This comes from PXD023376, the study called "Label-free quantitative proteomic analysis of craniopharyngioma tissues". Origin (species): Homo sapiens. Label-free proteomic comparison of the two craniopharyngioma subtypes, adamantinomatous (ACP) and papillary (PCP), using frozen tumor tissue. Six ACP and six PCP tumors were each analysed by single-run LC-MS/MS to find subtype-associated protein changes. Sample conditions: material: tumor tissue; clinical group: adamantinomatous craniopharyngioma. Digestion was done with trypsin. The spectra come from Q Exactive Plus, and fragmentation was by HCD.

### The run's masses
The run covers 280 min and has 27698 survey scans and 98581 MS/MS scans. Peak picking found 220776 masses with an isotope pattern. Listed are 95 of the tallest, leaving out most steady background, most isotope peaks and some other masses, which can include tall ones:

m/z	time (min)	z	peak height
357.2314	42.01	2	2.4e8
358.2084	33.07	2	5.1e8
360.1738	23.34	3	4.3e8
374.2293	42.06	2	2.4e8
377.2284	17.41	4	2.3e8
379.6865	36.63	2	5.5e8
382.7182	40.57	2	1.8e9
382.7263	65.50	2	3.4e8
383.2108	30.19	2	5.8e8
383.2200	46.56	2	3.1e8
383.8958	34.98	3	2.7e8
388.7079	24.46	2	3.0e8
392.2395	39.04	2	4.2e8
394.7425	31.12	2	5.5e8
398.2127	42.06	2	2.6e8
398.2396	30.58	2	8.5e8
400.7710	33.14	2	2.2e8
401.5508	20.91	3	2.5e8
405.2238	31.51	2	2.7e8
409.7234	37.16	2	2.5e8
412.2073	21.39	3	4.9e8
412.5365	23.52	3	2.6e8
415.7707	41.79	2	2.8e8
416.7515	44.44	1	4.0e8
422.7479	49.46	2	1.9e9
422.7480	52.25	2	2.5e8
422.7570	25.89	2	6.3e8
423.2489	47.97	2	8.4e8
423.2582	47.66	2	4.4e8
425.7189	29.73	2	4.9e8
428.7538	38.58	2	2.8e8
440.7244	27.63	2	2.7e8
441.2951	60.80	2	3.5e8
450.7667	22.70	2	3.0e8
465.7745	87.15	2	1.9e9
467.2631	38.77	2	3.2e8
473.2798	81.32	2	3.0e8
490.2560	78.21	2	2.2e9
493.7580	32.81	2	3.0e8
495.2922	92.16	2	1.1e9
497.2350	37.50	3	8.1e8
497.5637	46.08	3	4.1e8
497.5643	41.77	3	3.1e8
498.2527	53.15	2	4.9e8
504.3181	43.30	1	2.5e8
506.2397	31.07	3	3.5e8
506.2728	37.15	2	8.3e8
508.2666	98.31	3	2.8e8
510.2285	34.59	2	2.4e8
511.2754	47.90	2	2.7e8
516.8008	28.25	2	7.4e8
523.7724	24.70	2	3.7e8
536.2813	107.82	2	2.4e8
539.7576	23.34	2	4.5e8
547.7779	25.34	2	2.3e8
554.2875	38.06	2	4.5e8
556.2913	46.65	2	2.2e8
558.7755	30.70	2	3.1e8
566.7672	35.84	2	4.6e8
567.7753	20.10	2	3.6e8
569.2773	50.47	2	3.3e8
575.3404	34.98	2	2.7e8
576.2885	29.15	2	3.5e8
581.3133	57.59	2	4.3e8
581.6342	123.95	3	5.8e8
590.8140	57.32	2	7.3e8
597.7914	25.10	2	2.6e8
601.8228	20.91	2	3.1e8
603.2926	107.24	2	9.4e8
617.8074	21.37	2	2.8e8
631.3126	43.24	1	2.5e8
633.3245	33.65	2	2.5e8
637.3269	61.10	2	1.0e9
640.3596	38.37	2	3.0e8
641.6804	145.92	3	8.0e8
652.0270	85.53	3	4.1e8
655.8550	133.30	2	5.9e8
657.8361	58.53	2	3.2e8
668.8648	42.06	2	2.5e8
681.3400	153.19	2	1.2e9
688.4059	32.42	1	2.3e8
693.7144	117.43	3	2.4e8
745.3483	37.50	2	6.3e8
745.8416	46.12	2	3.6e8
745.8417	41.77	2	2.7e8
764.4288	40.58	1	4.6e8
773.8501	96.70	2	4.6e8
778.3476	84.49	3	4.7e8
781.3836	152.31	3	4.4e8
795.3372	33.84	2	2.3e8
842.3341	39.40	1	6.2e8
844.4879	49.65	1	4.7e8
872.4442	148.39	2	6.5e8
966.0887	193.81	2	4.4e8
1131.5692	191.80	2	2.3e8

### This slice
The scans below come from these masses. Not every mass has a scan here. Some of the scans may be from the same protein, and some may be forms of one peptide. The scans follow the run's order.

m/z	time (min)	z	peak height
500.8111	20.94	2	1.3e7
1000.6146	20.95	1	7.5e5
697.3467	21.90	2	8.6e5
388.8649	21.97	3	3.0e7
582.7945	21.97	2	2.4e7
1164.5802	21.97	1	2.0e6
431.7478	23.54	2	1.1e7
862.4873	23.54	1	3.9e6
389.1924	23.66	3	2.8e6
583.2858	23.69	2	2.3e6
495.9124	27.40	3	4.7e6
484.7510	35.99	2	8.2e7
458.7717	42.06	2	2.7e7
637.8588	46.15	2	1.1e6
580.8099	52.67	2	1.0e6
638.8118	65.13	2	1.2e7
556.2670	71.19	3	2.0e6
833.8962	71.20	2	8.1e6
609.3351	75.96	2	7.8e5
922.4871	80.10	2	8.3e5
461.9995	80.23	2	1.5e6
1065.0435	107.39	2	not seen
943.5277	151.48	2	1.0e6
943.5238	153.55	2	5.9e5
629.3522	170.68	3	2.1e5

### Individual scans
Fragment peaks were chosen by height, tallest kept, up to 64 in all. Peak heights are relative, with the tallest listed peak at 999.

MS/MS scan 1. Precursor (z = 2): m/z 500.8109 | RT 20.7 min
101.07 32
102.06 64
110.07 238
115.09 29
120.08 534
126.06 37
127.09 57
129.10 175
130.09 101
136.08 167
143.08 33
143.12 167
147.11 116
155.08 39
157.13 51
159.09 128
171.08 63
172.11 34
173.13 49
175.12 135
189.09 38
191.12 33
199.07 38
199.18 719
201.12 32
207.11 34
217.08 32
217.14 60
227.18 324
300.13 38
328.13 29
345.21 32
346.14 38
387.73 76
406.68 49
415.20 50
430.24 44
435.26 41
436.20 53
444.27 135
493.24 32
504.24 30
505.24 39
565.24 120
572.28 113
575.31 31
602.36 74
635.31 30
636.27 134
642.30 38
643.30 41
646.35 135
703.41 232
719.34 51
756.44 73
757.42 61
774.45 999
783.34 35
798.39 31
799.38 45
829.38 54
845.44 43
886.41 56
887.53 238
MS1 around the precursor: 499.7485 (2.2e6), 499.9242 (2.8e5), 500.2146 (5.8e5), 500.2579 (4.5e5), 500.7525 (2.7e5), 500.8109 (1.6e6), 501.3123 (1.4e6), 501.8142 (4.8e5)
Peptide: ILATTRPTK
Confidence in the match: 99%
Peak annotations: 147.11 [y1] | 345.21 [y3] | 602.36 [y5] | 703.41 [y6] | 774.45 [y7] | 387.73 [y7++] | 887.53 [y8] | 444.27 [y8++] | 227.18 [b2] | 129.10 [y1-H2O] | 130.09 [y1-NH3] | 756.44 [y7-H2O] | 757.42 [y7-NH3] | 435.26 [y8-H2O++] | 199.18 [a2] | 430.24 [internal-ATTR]

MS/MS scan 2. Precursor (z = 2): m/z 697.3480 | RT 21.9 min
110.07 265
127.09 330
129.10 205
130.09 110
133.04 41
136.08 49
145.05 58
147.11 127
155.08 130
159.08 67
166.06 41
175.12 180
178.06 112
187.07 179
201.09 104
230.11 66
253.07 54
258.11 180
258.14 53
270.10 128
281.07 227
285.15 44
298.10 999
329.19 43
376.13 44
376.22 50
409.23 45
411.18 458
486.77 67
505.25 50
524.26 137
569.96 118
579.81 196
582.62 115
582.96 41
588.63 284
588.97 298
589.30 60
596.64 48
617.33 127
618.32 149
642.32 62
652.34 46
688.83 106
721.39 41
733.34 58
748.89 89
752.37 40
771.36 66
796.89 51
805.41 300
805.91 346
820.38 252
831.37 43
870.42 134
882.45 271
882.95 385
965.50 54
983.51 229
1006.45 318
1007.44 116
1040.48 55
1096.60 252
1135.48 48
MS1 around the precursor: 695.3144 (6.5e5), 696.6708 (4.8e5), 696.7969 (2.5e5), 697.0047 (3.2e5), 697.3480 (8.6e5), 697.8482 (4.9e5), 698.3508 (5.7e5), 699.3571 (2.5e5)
Peptide: C(cam)HLLVEHETQK
Confidence in the match: 99%
Peak annotations: 147.11 [y1] | 376.22 [y3] | 642.32 [y5] | 771.36 [y6] | 870.42 [y7] | 983.51 [y8] | 1096.60 [y9] | 617.33 [y10++] | 298.10 [b2] | 411.18 [b3] | 524.26 [b4] | 752.37 [b6] | 129.10 [y1-H2O] | 130.09 [y1-NH3] | 258.14 [y2-NH3] | 965.50 [y8-H2O] | 133.04 [a1] | 270.10 [a2] | 688.83 [prec-NH3++] | 110.07 [immonium H]

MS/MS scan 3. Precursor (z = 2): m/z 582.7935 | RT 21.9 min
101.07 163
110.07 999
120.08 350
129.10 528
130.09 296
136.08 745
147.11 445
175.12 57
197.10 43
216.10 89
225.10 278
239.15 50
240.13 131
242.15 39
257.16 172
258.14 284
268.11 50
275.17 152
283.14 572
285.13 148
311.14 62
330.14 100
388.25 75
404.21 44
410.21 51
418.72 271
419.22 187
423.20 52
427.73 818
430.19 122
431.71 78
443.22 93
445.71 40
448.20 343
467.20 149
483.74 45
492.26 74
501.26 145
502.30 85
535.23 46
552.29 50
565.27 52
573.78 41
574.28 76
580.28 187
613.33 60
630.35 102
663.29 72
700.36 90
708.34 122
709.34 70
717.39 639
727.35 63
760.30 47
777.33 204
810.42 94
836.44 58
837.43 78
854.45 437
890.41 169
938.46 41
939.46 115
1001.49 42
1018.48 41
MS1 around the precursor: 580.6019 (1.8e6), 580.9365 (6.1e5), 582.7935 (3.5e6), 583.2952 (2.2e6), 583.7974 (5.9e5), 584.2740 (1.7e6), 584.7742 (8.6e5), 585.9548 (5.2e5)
Peptide: YFHSQNLQK
Confidence in the match: 99%
Peak annotations: 147.11 [y1] | 275.17 [y2] | 388.25 [y3] | 502.30 [y4] | 630.35 [y5] | 717.39 [y6] | 854.45 [y7] | 427.73 [y7++] | 501.26 [y8++] | 311.14 [b2] | 448.20 [b3] | 535.23 [b4] | 663.29 [b5] | 777.33 [b6] | 890.41 [b7] | 445.71 [b7++] | 1018.48 [b8] | 129.10 [y1-H2O] | 130.09 [y1-NH3] | 257.16 [y2-H2O] | 258.14 [y2-NH3] | 613.33 [y5-NH3] | 700.36 [y6-NH3] | 836.44 [y7-H2O] | 837.43 [y7-NH3] | 418.72 [y7-H2O++] | 419.22 [y7-NH3++] | 492.26 [y8-H2O++] | 430.19 [b3-H2O] | 760.30 [b6-NH3] | 283.14 [a2] | 573.78 [prec-H2O++] | 574.28 [prec-NH3++] | 197.10 [internal-HS-CO] | 216.10 [internal-SQ] | 225.10 [internal-HS] | 242.15 [internal-LQ] | 285.13 [internal-FH] | 330.14 [internal-SQN] | 443.22 [internal-SQNL] | 467.20 [internal-HSQN] | 101.07 [immonium Q] | 110.07 [immonium H] | 120.08 [immonium F] | 136.08 [immonium Y]

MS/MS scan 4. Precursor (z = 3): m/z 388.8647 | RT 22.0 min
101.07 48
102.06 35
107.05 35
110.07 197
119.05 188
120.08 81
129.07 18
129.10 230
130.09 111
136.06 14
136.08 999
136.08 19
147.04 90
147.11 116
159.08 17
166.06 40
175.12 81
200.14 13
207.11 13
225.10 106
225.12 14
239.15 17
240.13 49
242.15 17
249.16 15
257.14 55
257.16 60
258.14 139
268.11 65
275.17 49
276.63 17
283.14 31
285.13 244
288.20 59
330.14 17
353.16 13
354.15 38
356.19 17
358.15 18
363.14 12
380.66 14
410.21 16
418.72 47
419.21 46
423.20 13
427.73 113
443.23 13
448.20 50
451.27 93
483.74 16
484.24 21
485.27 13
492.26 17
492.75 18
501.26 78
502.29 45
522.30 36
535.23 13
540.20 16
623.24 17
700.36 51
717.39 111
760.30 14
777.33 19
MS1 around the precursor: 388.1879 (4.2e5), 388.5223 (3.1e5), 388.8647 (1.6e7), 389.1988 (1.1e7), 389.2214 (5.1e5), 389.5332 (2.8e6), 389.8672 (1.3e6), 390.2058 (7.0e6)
Same neutral mass as scan 3, in a different charge state and at about the same time. The peaks in common include that scan's b4, b6, y1, y2, y4, y6, y7++ and y8++.
Peptide: YFHSQNLQK
Confidence in the match: 99%
Peak annotations: 147.11 [y1] | 275.17 [y2] | 502.29 [y4] | 717.39 [y6] | 427.73 [y7++] | 501.26 [y8++] | 448.20 [b3] | 535.23 [b4] | 777.33 [b6] | 129.10 [y1-H2O] | 130.09 [y1-NH3] | 257.16 [y2-H2O] | 258.14 [y2-NH3] | 485.27 [y4-NH3] | 700.36 [y6-NH3] | 418.72 [y7-H2O++] | 419.21 [y7-NH3++] | 492.26 [y8-H2O++] | 492.75 [y8-NH3++] | 760.30 [b6-NH3] | 380.66 [b6-NH3++] | 283.14 [a2] | 225.10 [internal-HS] | 242.15 [internal-LQ] | 257.14 [internal-FH-CO] | 285.13 [internal-FH] | 330.14 [internal-SQN] | 353.16 [internal-HSQ] | 356.19 [internal-QNL] | 101.07 [immonium Q] | 110.07 [immonium H] | 120.08 [immonium F] | 136.08 [immonium Y]

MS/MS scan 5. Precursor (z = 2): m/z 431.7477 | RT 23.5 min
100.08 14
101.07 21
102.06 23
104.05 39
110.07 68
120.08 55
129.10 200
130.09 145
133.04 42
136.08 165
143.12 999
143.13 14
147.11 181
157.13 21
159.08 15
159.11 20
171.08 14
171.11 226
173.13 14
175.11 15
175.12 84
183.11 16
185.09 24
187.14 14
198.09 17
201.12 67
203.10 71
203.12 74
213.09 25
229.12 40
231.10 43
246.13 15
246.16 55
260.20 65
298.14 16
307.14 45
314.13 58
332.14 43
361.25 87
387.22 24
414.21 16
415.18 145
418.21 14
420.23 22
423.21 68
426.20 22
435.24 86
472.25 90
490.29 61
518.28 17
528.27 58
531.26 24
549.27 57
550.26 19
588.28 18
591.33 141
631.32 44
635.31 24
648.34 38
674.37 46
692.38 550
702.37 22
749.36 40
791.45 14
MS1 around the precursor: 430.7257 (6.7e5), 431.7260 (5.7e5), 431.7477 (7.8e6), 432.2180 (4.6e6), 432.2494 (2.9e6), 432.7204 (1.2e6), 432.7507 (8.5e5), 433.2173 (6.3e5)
Peptide: AVTTETIK
Confidence in the match: 99%
Peak annotations: 147.11 [y1] | 260.20 [y2] | 361.25 [y3] | 490.29 [y4] | 591.33 [y5] | 692.38 [y6] | 791.45 [y7] | 171.11 [b2] | 129.10 [y1-H2O] | 130.09 [y1-NH3] | 674.37 [y6-H2O] | 143.12 [a2] | 173.13 [internal-VT-CO] | 175.11 [internal-TT-CO] | 183.11 [internal-VT-H2O] | 185.09 [internal-TT-H2O] | 201.12 [internal-VT] | 203.10 [internal-TT] | 213.09 [internal-TE-H2O] | 231.10 [internal-TE] | 314.13 [internal-TTE-H2O] | 332.14 [internal-TTE] | 102.06 [immonium E]

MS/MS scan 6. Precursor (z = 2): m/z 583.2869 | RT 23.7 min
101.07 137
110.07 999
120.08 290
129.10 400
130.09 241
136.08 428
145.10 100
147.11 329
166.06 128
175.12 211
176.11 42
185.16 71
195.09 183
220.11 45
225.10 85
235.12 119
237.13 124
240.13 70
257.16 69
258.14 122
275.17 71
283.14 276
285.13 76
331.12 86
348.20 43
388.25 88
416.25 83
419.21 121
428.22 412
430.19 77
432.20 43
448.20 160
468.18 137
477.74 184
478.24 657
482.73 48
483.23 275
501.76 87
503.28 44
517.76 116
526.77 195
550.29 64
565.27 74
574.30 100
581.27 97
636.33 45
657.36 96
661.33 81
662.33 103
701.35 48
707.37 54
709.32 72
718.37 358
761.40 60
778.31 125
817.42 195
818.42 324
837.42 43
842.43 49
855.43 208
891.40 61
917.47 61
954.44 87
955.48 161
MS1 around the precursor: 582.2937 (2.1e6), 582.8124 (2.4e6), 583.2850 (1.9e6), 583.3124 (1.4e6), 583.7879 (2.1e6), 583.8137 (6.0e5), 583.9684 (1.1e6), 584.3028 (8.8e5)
Against scan 3, the neutral mass is about 0.99 Da heavier. Recurring here: scan 3's b3, y1, y2 and y3. Shifted by that mass: that scan's b6 to 778.31, b7 to 891.40, y4 to 503.28, y6 to 718.37, y7 to 855.43.
Peptide: YFHSQN(deam)LQK
Confidence in the match: 98%
Peak annotations: 147.11 [y1] | 275.17 [y2] | 388.25 [y3] | 503.28 [y4] | 718.37 [y6] | 855.43 [y7] | 428.22 [y7++] | 501.76 [y8++] | 448.20 [b3] | 778.31 [b6] | 891.40 [b7] | 129.10 [y1-H2O] | 130.09 [y1-NH3] | 257.16 [y2-H2O] | 258.14 [y2-NH3] | 701.35 [y6-NH3] | 837.42 [y7-H2O] | 419.21 [y7-H2O++] | 430.19 [b3-H2O] | 283.14 [a2] | 225.10 [internal-HS] | 285.13 [internal-FH] | 331.12 [internal-SQN(deam)] | 468.18 [internal-HSQN(deam)] | 101.07 [immonium Q] | 110.07 [immonium H] | 120.08 [immonium F] | 136.08 [immonium Y]

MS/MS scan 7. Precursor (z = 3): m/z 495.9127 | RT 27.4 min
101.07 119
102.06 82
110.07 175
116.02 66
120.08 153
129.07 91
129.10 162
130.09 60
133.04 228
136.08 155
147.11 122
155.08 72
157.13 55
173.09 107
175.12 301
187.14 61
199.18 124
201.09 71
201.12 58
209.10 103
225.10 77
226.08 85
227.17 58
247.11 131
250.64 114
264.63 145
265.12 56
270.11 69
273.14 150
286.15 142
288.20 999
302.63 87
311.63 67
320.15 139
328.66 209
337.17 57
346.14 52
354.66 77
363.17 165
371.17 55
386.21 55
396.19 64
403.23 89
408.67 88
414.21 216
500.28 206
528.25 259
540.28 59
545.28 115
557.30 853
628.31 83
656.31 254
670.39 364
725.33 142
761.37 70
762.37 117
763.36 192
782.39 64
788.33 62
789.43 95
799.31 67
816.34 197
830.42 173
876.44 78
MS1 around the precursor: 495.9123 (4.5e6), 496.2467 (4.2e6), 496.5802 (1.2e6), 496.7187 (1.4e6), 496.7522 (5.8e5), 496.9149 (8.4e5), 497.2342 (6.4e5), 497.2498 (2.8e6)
Peptide: REQNQC(cam)LGPDIR
Confidence in the match: 99%
Peak annotations: 175.12 [y1] | 288.20 [y2] | 403.23 [y3] | 500.28 [y4] | 250.64 [y4++] | 557.30 [y5] | 670.39 [y6] | 830.42 [y7] | 286.15 [b2] | 414.21 [b3] | 528.25 [b4] | 264.63 [b4++] | 656.31 [b5] | 328.66 [b5++] | 816.34 [b6] | 408.67 [b6++] | 540.28 [y5-NH3] | 320.15 [b5-NH3++] | 799.31 [b6-NH3] | 386.21 [a3] | 628.31 [a5] | 155.08 [internal-GP] | 270.11 [internal-GPD] | 371.17 [internal-QNQ] | 101.07 [immonium Q] | 102.06 [immonium E] | 133.04 [immonium C(cam)]

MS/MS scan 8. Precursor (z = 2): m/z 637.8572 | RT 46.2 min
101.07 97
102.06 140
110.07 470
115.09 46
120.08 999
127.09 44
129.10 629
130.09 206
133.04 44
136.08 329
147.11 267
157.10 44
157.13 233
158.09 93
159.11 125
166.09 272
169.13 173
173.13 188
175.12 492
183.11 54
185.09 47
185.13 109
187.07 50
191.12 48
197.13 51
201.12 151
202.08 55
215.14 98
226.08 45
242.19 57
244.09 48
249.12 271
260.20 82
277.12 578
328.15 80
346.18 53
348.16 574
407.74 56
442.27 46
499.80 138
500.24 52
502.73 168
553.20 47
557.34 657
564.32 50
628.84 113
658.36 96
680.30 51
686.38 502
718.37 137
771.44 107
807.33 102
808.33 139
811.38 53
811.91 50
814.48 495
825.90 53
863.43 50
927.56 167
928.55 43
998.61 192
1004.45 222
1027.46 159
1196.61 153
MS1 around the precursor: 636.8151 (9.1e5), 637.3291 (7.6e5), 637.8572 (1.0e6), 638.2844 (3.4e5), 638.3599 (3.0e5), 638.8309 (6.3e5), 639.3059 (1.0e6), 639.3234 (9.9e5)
Peptide: FEALKEPLATR
Confidence in the match: 99%
Peak annotations: 175.12 [y1] | 557.34 [y5] | 686.38 [y6] | 814.48 [y7] | 407.74 [y7++] | 927.56 [y8] | 499.80 [y9++] | 564.32 [y10++] | 277.12 [b2] | 348.16 [b3] | 718.37 [b6] | 158.09 [y1-NH3] | 249.12 [a2] | 157.13 [internal-AL-CO] | 185.13 [internal-AL] | 242.19 [internal-LK] | 442.27 [internal-EALK] | 102.06 [immonium E] | 120.08 [immonium F]

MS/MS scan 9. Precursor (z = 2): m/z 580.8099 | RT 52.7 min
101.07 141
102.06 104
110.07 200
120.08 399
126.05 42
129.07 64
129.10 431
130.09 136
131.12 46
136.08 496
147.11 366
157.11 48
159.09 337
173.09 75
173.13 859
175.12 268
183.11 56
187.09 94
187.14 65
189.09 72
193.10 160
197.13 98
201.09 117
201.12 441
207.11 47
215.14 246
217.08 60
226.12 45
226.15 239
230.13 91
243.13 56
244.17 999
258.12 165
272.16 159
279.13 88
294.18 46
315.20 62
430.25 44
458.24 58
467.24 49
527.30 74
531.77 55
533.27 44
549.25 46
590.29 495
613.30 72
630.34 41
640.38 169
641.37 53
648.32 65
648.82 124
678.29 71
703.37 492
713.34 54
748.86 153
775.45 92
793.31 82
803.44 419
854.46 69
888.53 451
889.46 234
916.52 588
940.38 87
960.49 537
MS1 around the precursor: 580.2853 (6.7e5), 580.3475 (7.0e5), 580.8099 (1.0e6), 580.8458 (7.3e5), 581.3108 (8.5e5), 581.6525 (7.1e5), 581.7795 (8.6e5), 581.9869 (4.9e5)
Peptide: TVAWLGTQER
Confidence in the match: 99%
Peak annotations: 175.12 [y1] | 533.27 [y4] | 590.29 [y5] | 703.37 [y6] | 889.46 [y7] | 960.49 [y8] | 201.12 [b2] | 272.16 [b3] | 458.24 [b4] | 157.11 [y1-H2O] | 183.11 [b2-H2O] | 173.13 [a2] | 244.17 [a3] | 430.25 [a4] | 230.13 [internal-AW-CO] | 258.12 [internal-AW] | 101.07 [immonium Q] | 102.06 [immonium E] | 159.09 [immonium W]

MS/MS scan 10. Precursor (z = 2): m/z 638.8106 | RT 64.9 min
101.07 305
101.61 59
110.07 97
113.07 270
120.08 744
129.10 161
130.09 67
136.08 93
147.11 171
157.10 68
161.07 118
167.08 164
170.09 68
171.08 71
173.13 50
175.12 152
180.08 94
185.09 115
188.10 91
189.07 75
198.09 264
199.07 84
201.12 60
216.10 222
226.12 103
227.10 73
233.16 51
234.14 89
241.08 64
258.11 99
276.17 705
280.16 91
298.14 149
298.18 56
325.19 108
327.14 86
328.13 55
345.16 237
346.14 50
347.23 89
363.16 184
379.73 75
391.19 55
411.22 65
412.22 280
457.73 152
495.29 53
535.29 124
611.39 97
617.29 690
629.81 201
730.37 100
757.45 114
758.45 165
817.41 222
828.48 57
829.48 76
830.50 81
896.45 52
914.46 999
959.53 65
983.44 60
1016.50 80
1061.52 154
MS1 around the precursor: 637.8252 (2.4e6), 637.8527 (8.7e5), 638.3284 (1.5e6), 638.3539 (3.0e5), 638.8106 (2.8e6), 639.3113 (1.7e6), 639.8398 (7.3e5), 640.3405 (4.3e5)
Peptide: QSFPSLPEDTR
Confidence in the match: 99%
Peak annotations: 175.12 [y1] | 276.17 [y2] | 391.19 [y3] | 617.29 [y5] | 730.37 [y6] | 817.41 [y7] | 914.46 [y8] | 457.73 [y8++] | 1061.52 [y9] | 216.10 [b2] | 363.16 [b3] | 896.45 [y8-H2O] | 198.09 [b2-H2O] | 199.07 [b2-NH3] | 345.16 [b3-H2O] | 346.14 [b3-NH3] | 983.44 [b9-H2O] | 101.07 [a1] | 188.10 [a2] | 629.81 [prec-H2O++] | 157.10 [internal-PS-CO] | 167.08 [internal-PS-H2O] | 173.13 [internal-SL-CO] | 185.09 [internal-PS] | 201.12 [internal-SL] | 227.10 [internal-PE] | 280.16 [internal-PSL-H2O] | 298.18 [internal-PSL] | 120.08 [immonium F]

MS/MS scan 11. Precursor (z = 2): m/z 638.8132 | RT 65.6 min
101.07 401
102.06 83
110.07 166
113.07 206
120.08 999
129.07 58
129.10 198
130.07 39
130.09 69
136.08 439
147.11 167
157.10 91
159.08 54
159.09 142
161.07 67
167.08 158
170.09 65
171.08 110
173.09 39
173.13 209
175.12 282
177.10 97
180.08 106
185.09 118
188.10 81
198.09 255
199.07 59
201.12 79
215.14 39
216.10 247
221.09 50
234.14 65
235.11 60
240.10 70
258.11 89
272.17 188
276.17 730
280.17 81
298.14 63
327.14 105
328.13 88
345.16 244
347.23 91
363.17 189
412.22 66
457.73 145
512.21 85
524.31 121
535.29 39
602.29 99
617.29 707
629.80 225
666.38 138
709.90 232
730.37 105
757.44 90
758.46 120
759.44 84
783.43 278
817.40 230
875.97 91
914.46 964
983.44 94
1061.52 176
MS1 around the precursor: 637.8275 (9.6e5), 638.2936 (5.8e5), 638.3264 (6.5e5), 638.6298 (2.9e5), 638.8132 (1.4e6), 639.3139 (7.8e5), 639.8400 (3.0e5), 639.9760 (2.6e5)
Same precursor as scan 10. The peaks in common include scan 10's y1, y2, y5, y6, y7, y8, y8++ and y9.
Peptide: QSFPSLPEDTR
Confidence in the match: 99%
Peak annotations: 175.12 [y1] | 276.17 [y2] | 617.29 [y5] | 730.37 [y6] | 817.40 [y7] | 914.46 [y8] | 457.73 [y8++] | 1061.52 [y9] | 216.10 [b2] | 363.17 [b3] | 198.09 [b2-H2O] | 199.07 [b2-NH3] | 345.16 [b3-H2O] | 983.44 [b9-H2O] | 101.07 [a1] | 188.10 [a2] | 629.80 [prec-H2O++] | 157.10 [internal-PS-CO] | 167.08 [internal-PS-H2O] | 173.13 [internal-SL-CO] | 185.09 [internal-PS] | 201.12 [internal-SL] | 235.11 [internal-SF] | 102.06 [immonium E] | 120.08 [immonium F]

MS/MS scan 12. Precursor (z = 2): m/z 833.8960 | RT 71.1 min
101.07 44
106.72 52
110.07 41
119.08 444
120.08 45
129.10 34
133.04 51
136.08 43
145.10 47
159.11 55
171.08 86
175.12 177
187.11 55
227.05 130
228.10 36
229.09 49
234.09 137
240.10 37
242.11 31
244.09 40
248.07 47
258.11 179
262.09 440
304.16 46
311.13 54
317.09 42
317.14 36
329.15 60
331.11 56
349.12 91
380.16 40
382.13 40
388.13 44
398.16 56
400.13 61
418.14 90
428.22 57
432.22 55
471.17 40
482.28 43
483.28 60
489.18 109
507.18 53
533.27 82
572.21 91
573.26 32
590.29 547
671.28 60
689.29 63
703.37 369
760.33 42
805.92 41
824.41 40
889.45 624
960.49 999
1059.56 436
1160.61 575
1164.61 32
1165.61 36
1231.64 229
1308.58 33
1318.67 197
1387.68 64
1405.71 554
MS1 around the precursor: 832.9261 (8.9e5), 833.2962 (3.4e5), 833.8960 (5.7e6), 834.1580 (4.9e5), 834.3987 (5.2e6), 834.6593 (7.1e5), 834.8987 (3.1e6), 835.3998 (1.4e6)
Relative to scan 9, this peptide measures about 506.17 Da heavier. The peaks in common include that scan's y1, y4, y5, y6, y7 and y8.
Peptide: TC(cam)SSATVAWLGTQER
Confidence in the match: 99%
Peak annotations: 175.12 [y1] | 304.16 [y2] | 432.22 [y3] | 533.27 [y4] | 590.29 [y5] | 703.37 [y6] | 889.45 [y7] | 960.49 [y8] | 1059.56 [y9] | 1160.61 [y10] | 1231.64 [y11] | 1318.67 [y12] | 1405.71 [y13] | 262.09 [b2] | 349.12 [b3] | 507.18 [b5] | 573.26 [y5-NH3] | 331.11 [b3-H2O] | 418.14 [b4-H2O] | 489.18 [b5-H2O] | 689.29 [b7-H2O] | 760.33 [b8-H2O] | 234.09 [a2] | 240.10 [internal-QE-H2O] | 248.07 [internal-C(cam)S] | 258.11 [internal-QE] | 101.07 [immonium Q] | 133.04 [immonium C(cam)]

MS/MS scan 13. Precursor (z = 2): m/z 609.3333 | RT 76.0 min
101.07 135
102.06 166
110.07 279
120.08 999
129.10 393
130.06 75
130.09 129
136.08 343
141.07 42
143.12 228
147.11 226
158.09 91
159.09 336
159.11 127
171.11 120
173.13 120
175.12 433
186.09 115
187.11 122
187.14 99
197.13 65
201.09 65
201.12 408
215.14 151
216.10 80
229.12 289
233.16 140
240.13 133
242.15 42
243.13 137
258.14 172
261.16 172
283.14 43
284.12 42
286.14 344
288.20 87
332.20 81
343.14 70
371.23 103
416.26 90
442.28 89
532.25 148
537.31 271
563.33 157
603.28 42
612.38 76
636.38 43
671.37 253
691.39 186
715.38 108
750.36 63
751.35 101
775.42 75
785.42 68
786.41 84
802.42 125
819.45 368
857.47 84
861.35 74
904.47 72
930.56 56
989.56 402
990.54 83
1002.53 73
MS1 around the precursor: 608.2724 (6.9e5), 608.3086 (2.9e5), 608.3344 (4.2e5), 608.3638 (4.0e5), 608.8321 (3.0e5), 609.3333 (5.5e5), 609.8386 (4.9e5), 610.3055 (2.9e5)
Peptide: VEGIQQFQLR
Confidence in the match: 99%
Peak annotations: 175.12 [y1] | 288.20 [y2] | 416.26 [y3] | 563.33 [y4] | 691.39 [y5] | 819.45 [y6] | 989.56 [y8] | 229.12 [b2] | 286.14 [b3] | 158.09 [y1-NH3] | 201.12 [a2] | 258.14 [a3] | 532.25 [internal-QQFQ] | 101.07 [immonium Q] | 102.06 [immonium E] | 120.08 [immonium F]

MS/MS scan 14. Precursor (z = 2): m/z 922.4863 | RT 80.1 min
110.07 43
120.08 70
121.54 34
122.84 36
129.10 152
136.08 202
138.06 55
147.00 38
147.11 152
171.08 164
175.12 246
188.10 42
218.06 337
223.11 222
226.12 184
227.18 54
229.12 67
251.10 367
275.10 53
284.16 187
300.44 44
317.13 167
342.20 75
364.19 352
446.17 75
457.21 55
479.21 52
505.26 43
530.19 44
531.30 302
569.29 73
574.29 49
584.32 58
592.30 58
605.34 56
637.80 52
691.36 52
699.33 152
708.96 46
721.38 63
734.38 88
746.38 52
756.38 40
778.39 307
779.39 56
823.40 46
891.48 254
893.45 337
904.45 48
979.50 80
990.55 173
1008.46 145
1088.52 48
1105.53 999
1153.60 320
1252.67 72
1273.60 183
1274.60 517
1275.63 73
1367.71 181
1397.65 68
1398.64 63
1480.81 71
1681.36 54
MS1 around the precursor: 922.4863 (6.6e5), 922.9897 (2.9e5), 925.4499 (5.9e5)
Peptide: SYLLDVYVIGHGGHSVK
Confidence in the match: 99%
Peak annotations: 147.11 [y1] | 584.32 [y6] | 721.38 [y7] | 778.39 [y8] | 891.48 [y9] | 990.55 [y10] | 1153.60 [y11] | 1252.67 [y12] | 1367.71 [y13] | 1480.81 [y14] | 251.10 [b2] | 364.19 [b3] | 592.30 [b5] | 691.36 [b6] | 756.38 [b14++] | 129.10 [y1-H2O] | 574.29 [b5-H2O] | 223.11 [a2] | 342.20 [internal-LLD] | 110.07 [immonium H] | 136.08 [immonium Y]

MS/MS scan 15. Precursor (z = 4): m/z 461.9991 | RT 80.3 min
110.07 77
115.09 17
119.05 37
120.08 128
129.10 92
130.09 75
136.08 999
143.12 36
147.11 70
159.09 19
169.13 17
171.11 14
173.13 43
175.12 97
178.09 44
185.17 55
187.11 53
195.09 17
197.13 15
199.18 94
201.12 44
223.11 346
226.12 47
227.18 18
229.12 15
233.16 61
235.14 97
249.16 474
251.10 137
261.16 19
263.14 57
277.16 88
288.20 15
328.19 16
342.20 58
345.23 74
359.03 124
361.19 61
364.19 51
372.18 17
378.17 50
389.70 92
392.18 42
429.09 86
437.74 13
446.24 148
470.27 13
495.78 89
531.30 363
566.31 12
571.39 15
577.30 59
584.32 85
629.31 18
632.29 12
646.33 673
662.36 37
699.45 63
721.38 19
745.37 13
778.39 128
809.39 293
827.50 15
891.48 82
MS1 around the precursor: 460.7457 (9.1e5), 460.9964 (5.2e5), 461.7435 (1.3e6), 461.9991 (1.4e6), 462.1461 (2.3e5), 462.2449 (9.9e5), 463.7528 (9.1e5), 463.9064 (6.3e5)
Peptide: SYLLDVYVIGHGGHSVK at M+1
Confidence in the match: 99%
Peak annotations: 147.11 [y1] | 470.27 [y4] | 584.32 [y6] | 721.38 [y7] | 361.19 [y7++] | 778.39 [y8] | 389.70 [y8++] | 891.48 [y9] | 446.24 [y9++] | 495.78 [y10++] | 577.30 [y11++] | 251.10 [b2] | 364.19 [b3] | 129.10 [y1-H2O] | 130.09 [y1-NH3] | 566.31 [y6-H2O] | 223.11 [a2] | 143.12 [internal-IG-CO] | 171.11 [internal-IG] | 187.11 [internal-SV] | 195.09 [internal-GH] | 199.18 [internal-LL-CO] | 201.12 [internal-LD-CO] | 227.18 [internal-LL] | 229.12 [internal-LD] | 235.14 [internal-VY-CO] | 249.16 [internal-YL-CO] | 263.14 [internal-VY] | 277.16 [internal-YL] | 342.20 [internal-LLD] | 378.17 [internal-DVY] | 110.07 [immonium H] | 136.08 [immonium Y]

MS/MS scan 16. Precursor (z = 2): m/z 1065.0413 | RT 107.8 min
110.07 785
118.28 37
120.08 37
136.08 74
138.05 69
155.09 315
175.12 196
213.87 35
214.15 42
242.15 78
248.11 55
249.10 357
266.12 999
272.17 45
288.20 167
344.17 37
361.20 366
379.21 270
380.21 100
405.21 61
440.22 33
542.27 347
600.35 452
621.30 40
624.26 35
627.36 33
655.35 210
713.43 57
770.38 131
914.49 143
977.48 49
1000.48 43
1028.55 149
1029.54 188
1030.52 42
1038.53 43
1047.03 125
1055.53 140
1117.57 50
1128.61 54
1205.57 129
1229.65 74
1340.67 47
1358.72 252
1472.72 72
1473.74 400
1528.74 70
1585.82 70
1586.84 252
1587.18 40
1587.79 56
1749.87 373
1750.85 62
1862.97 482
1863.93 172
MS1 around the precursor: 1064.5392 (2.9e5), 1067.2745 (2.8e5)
Peptide: QHLYRSIINFFVEC(cam)FR
Confidence in the match: 90%
Peak annotations: 175.12 [y1] | 1750.85 [y13] | 266.12 [b2] | 379.21 [b3] | 542.27 [b4] | 248.11 [b2-H2O] | 249.10 [b2-NH3] | 361.20 [b3-H2O] | 110.07 [immonium H] | 120.08 [immonium F] | 136.08 [immonium Y]
Likely co-fragmented peptide: HQLYIDETVNSNIPTNLR, charge 2, m/z 1064.05; its peaks: 288.20 [y2] | 600.35 [y5] | 655.35 [b5] | 713.43 [y6] | 770.38 [b6] | 1028.55 [y9] | 1585.82 [y14]

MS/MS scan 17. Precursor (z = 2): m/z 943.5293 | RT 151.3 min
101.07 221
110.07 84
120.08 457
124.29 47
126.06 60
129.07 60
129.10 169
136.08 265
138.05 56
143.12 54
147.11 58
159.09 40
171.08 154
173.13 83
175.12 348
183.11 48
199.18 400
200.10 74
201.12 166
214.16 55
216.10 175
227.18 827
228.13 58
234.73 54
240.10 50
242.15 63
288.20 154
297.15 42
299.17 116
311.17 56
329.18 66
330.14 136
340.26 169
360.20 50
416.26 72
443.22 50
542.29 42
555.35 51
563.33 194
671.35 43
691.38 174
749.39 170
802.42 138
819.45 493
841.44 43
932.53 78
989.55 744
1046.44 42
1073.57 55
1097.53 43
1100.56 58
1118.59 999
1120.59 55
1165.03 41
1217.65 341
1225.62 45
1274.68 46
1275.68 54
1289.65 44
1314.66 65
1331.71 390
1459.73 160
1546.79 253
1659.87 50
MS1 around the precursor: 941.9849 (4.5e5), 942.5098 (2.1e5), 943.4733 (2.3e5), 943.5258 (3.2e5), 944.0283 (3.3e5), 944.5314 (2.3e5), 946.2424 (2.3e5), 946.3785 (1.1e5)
Against scan 13, the neutral mass is about 668.39 Da heavier. The peaks in common include scan 13's y1, y2, y3, y4, y5, y6 and y8.
Peptide: LLLSQNVEGIQQFQLR
Confidence in the match: 99%
Peak annotations: 175.12 [y1] | 288.20 [y2] | 416.26 [y3] | 563.33 [y4] | 691.38 [y5] | 819.45 [y6] | 932.53 [y7] | 989.55 [y8] | 1118.59 [y9] | 1217.65 [y10] | 1331.71 [y11] | 1546.79 [y13] | 1659.87 [y14] | 227.18 [b2] | 340.26 [b3] | 555.35 [b5] | 802.42 [y6-NH3] | 1314.66 [y11-NH3] | 199.18 [a2] | 173.13 [internal-LS-CO] | 183.11 [internal-LS-H2O] | 201.12 [internal-LS] | 214.16 [internal-IQ-CO] | 216.10 [internal-SQ] | 242.15 [internal-IQ] | 299.17 [internal-GIQ] | 311.17 [internal-LSQ-H2O] | 329.18 [internal-LSQ] | 330.14 [internal-SQN] | 443.22 [internal-LSQN] | 101.07 [immonium Q] | 120.08 [immonium F]

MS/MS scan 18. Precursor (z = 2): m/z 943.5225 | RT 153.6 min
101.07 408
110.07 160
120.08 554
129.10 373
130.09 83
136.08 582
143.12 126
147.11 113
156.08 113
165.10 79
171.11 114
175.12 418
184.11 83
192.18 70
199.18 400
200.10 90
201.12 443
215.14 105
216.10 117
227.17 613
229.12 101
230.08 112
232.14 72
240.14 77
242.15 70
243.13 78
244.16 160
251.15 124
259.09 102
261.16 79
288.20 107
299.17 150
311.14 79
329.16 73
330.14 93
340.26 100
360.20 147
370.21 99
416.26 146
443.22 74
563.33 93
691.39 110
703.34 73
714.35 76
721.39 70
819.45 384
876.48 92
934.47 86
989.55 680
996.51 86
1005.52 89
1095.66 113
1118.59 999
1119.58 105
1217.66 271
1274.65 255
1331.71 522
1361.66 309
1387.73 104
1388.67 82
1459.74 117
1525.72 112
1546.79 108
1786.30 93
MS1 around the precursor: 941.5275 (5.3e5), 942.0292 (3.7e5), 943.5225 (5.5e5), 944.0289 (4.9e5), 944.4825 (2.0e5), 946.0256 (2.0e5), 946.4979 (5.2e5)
The same precursor as scan 17, but 2 min later. Recurring here: scan 17's y4, y5, y6, y8, y9, y10, y11 and y13.
Peptide: LLLSQNVEGIQQFQLR
Confidence in the match: 90%
Peak annotations: 175.12 [y1] | 288.20 [y2] | 416.26 [y3] | 563.33 [y4] | 691.39 [y5] | 819.45 [y6] | 989.55 [y8] | 1118.59 [y9] | 1217.66 [y10] | 1331.71 [y11] | 1546.79 [y13] | 227.17 [b2] | 340.26 [b3] | 721.39 [y12-H2O++] | 199.18 [a2] | 143.12 [internal-GI-CO] | 171.11 [internal-GI] | 201.12 [internal-LS] | 216.10 [internal-SQ] | 229.12 [internal-VE] | 242.15 [internal-IQ] | 299.17 [internal-GIQ] | 370.21 [internal-IQQ] | 101.07 [immonium Q] | 120.08 [immonium F]

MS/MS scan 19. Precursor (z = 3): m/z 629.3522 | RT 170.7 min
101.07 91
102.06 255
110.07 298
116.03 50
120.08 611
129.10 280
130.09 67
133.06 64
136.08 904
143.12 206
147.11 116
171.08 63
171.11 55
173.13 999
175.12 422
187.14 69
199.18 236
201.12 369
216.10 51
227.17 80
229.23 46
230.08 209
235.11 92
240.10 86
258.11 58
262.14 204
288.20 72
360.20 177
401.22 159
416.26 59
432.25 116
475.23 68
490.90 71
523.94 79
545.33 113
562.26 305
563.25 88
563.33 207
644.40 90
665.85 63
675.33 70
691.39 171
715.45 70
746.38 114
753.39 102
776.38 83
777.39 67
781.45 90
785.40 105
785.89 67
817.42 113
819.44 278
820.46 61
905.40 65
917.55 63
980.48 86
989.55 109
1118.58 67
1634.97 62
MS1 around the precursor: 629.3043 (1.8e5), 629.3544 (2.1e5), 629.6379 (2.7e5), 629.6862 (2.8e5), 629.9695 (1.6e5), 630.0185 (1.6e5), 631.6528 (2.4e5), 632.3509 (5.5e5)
The same neutral mass as scan 18, in a different charge state, but 17 min later. Recurring here: scan 18's y1, y2, y3, y4, y5, y6, y8 and y9.
Peptide: LLLSQNVEGIQQFQLR
Confidence in the match: 99%
Peak annotations: 175.12 [y1] | 288.20 [y2] | 416.26 [y3] | 563.33 [y4] | 691.39 [y5] | 819.44 [y6] | 989.55 [y8] | 1118.58 [y9] | 227.17 [b2] | 199.18 [a2] | 101.07 [immonium Q] | 102.06 [immonium E] | 120.08 [immonium F]

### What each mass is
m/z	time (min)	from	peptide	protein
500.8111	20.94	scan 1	ILATTRPTK	NDNF
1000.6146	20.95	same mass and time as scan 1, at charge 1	ILATTRPTK	NDNF
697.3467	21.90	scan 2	C(cam)HLLVEHETQK	SLK (or a close relative)
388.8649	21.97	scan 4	YFHSQNLQK	NDNF
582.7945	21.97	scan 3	YFHSQNLQK	NDNF
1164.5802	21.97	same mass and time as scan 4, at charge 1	YFHSQNLQK	NDNF
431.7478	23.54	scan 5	AVTTETIK	NDNF
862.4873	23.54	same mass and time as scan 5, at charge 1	AVTTETIK	NDNF
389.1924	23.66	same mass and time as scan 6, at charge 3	YFHSQN(deam)LQK	NDNF
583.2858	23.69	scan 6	YFHSQN(deam)LQK	NDNF
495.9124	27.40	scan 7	REQNQC(cam)LGPDIR	NDNF
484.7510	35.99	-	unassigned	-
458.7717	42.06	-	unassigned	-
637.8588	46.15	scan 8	FEALKEPLATR	SPTA1
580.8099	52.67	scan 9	TVAWLGTQER	NDNF
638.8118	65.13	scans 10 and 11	QSFPSLPEDTR	NDNF
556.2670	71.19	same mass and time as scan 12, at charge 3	TC(cam)SSATVAWLGTQER	NDNF
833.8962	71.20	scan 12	TC(cam)SSATVAWLGTQER	NDNF
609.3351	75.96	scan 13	VEGIQQFQLR	NDNF
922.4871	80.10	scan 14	SYLLDVYVIGHGGHSVK	NDNF
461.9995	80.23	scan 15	SYLLDVYVIGHGGHSVK at M+1	NDNF
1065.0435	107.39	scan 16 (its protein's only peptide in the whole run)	QHLYRSIINFFVEC(cam)FR	DPP6 (rests on one peptide)
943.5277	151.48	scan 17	LLLSQNVEGIQQFQLR	NDNF
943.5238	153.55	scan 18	LLLSQNVEGIQQFQLR	NDNF
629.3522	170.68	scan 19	LLLSQNVEGIQQFQLR	NDNF

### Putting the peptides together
- Scans 1, 3, 4, 5, 6, 7, 9, 10, 11, 12, 13, 14, 15, 17, 18 and 19: 10 peptides of Protein NDNF (NDNF, Q8TB73). These scans cover residues 395-410, 433-452, 461-475, 496-507, 517-533 and 540-556 of its 568 residues.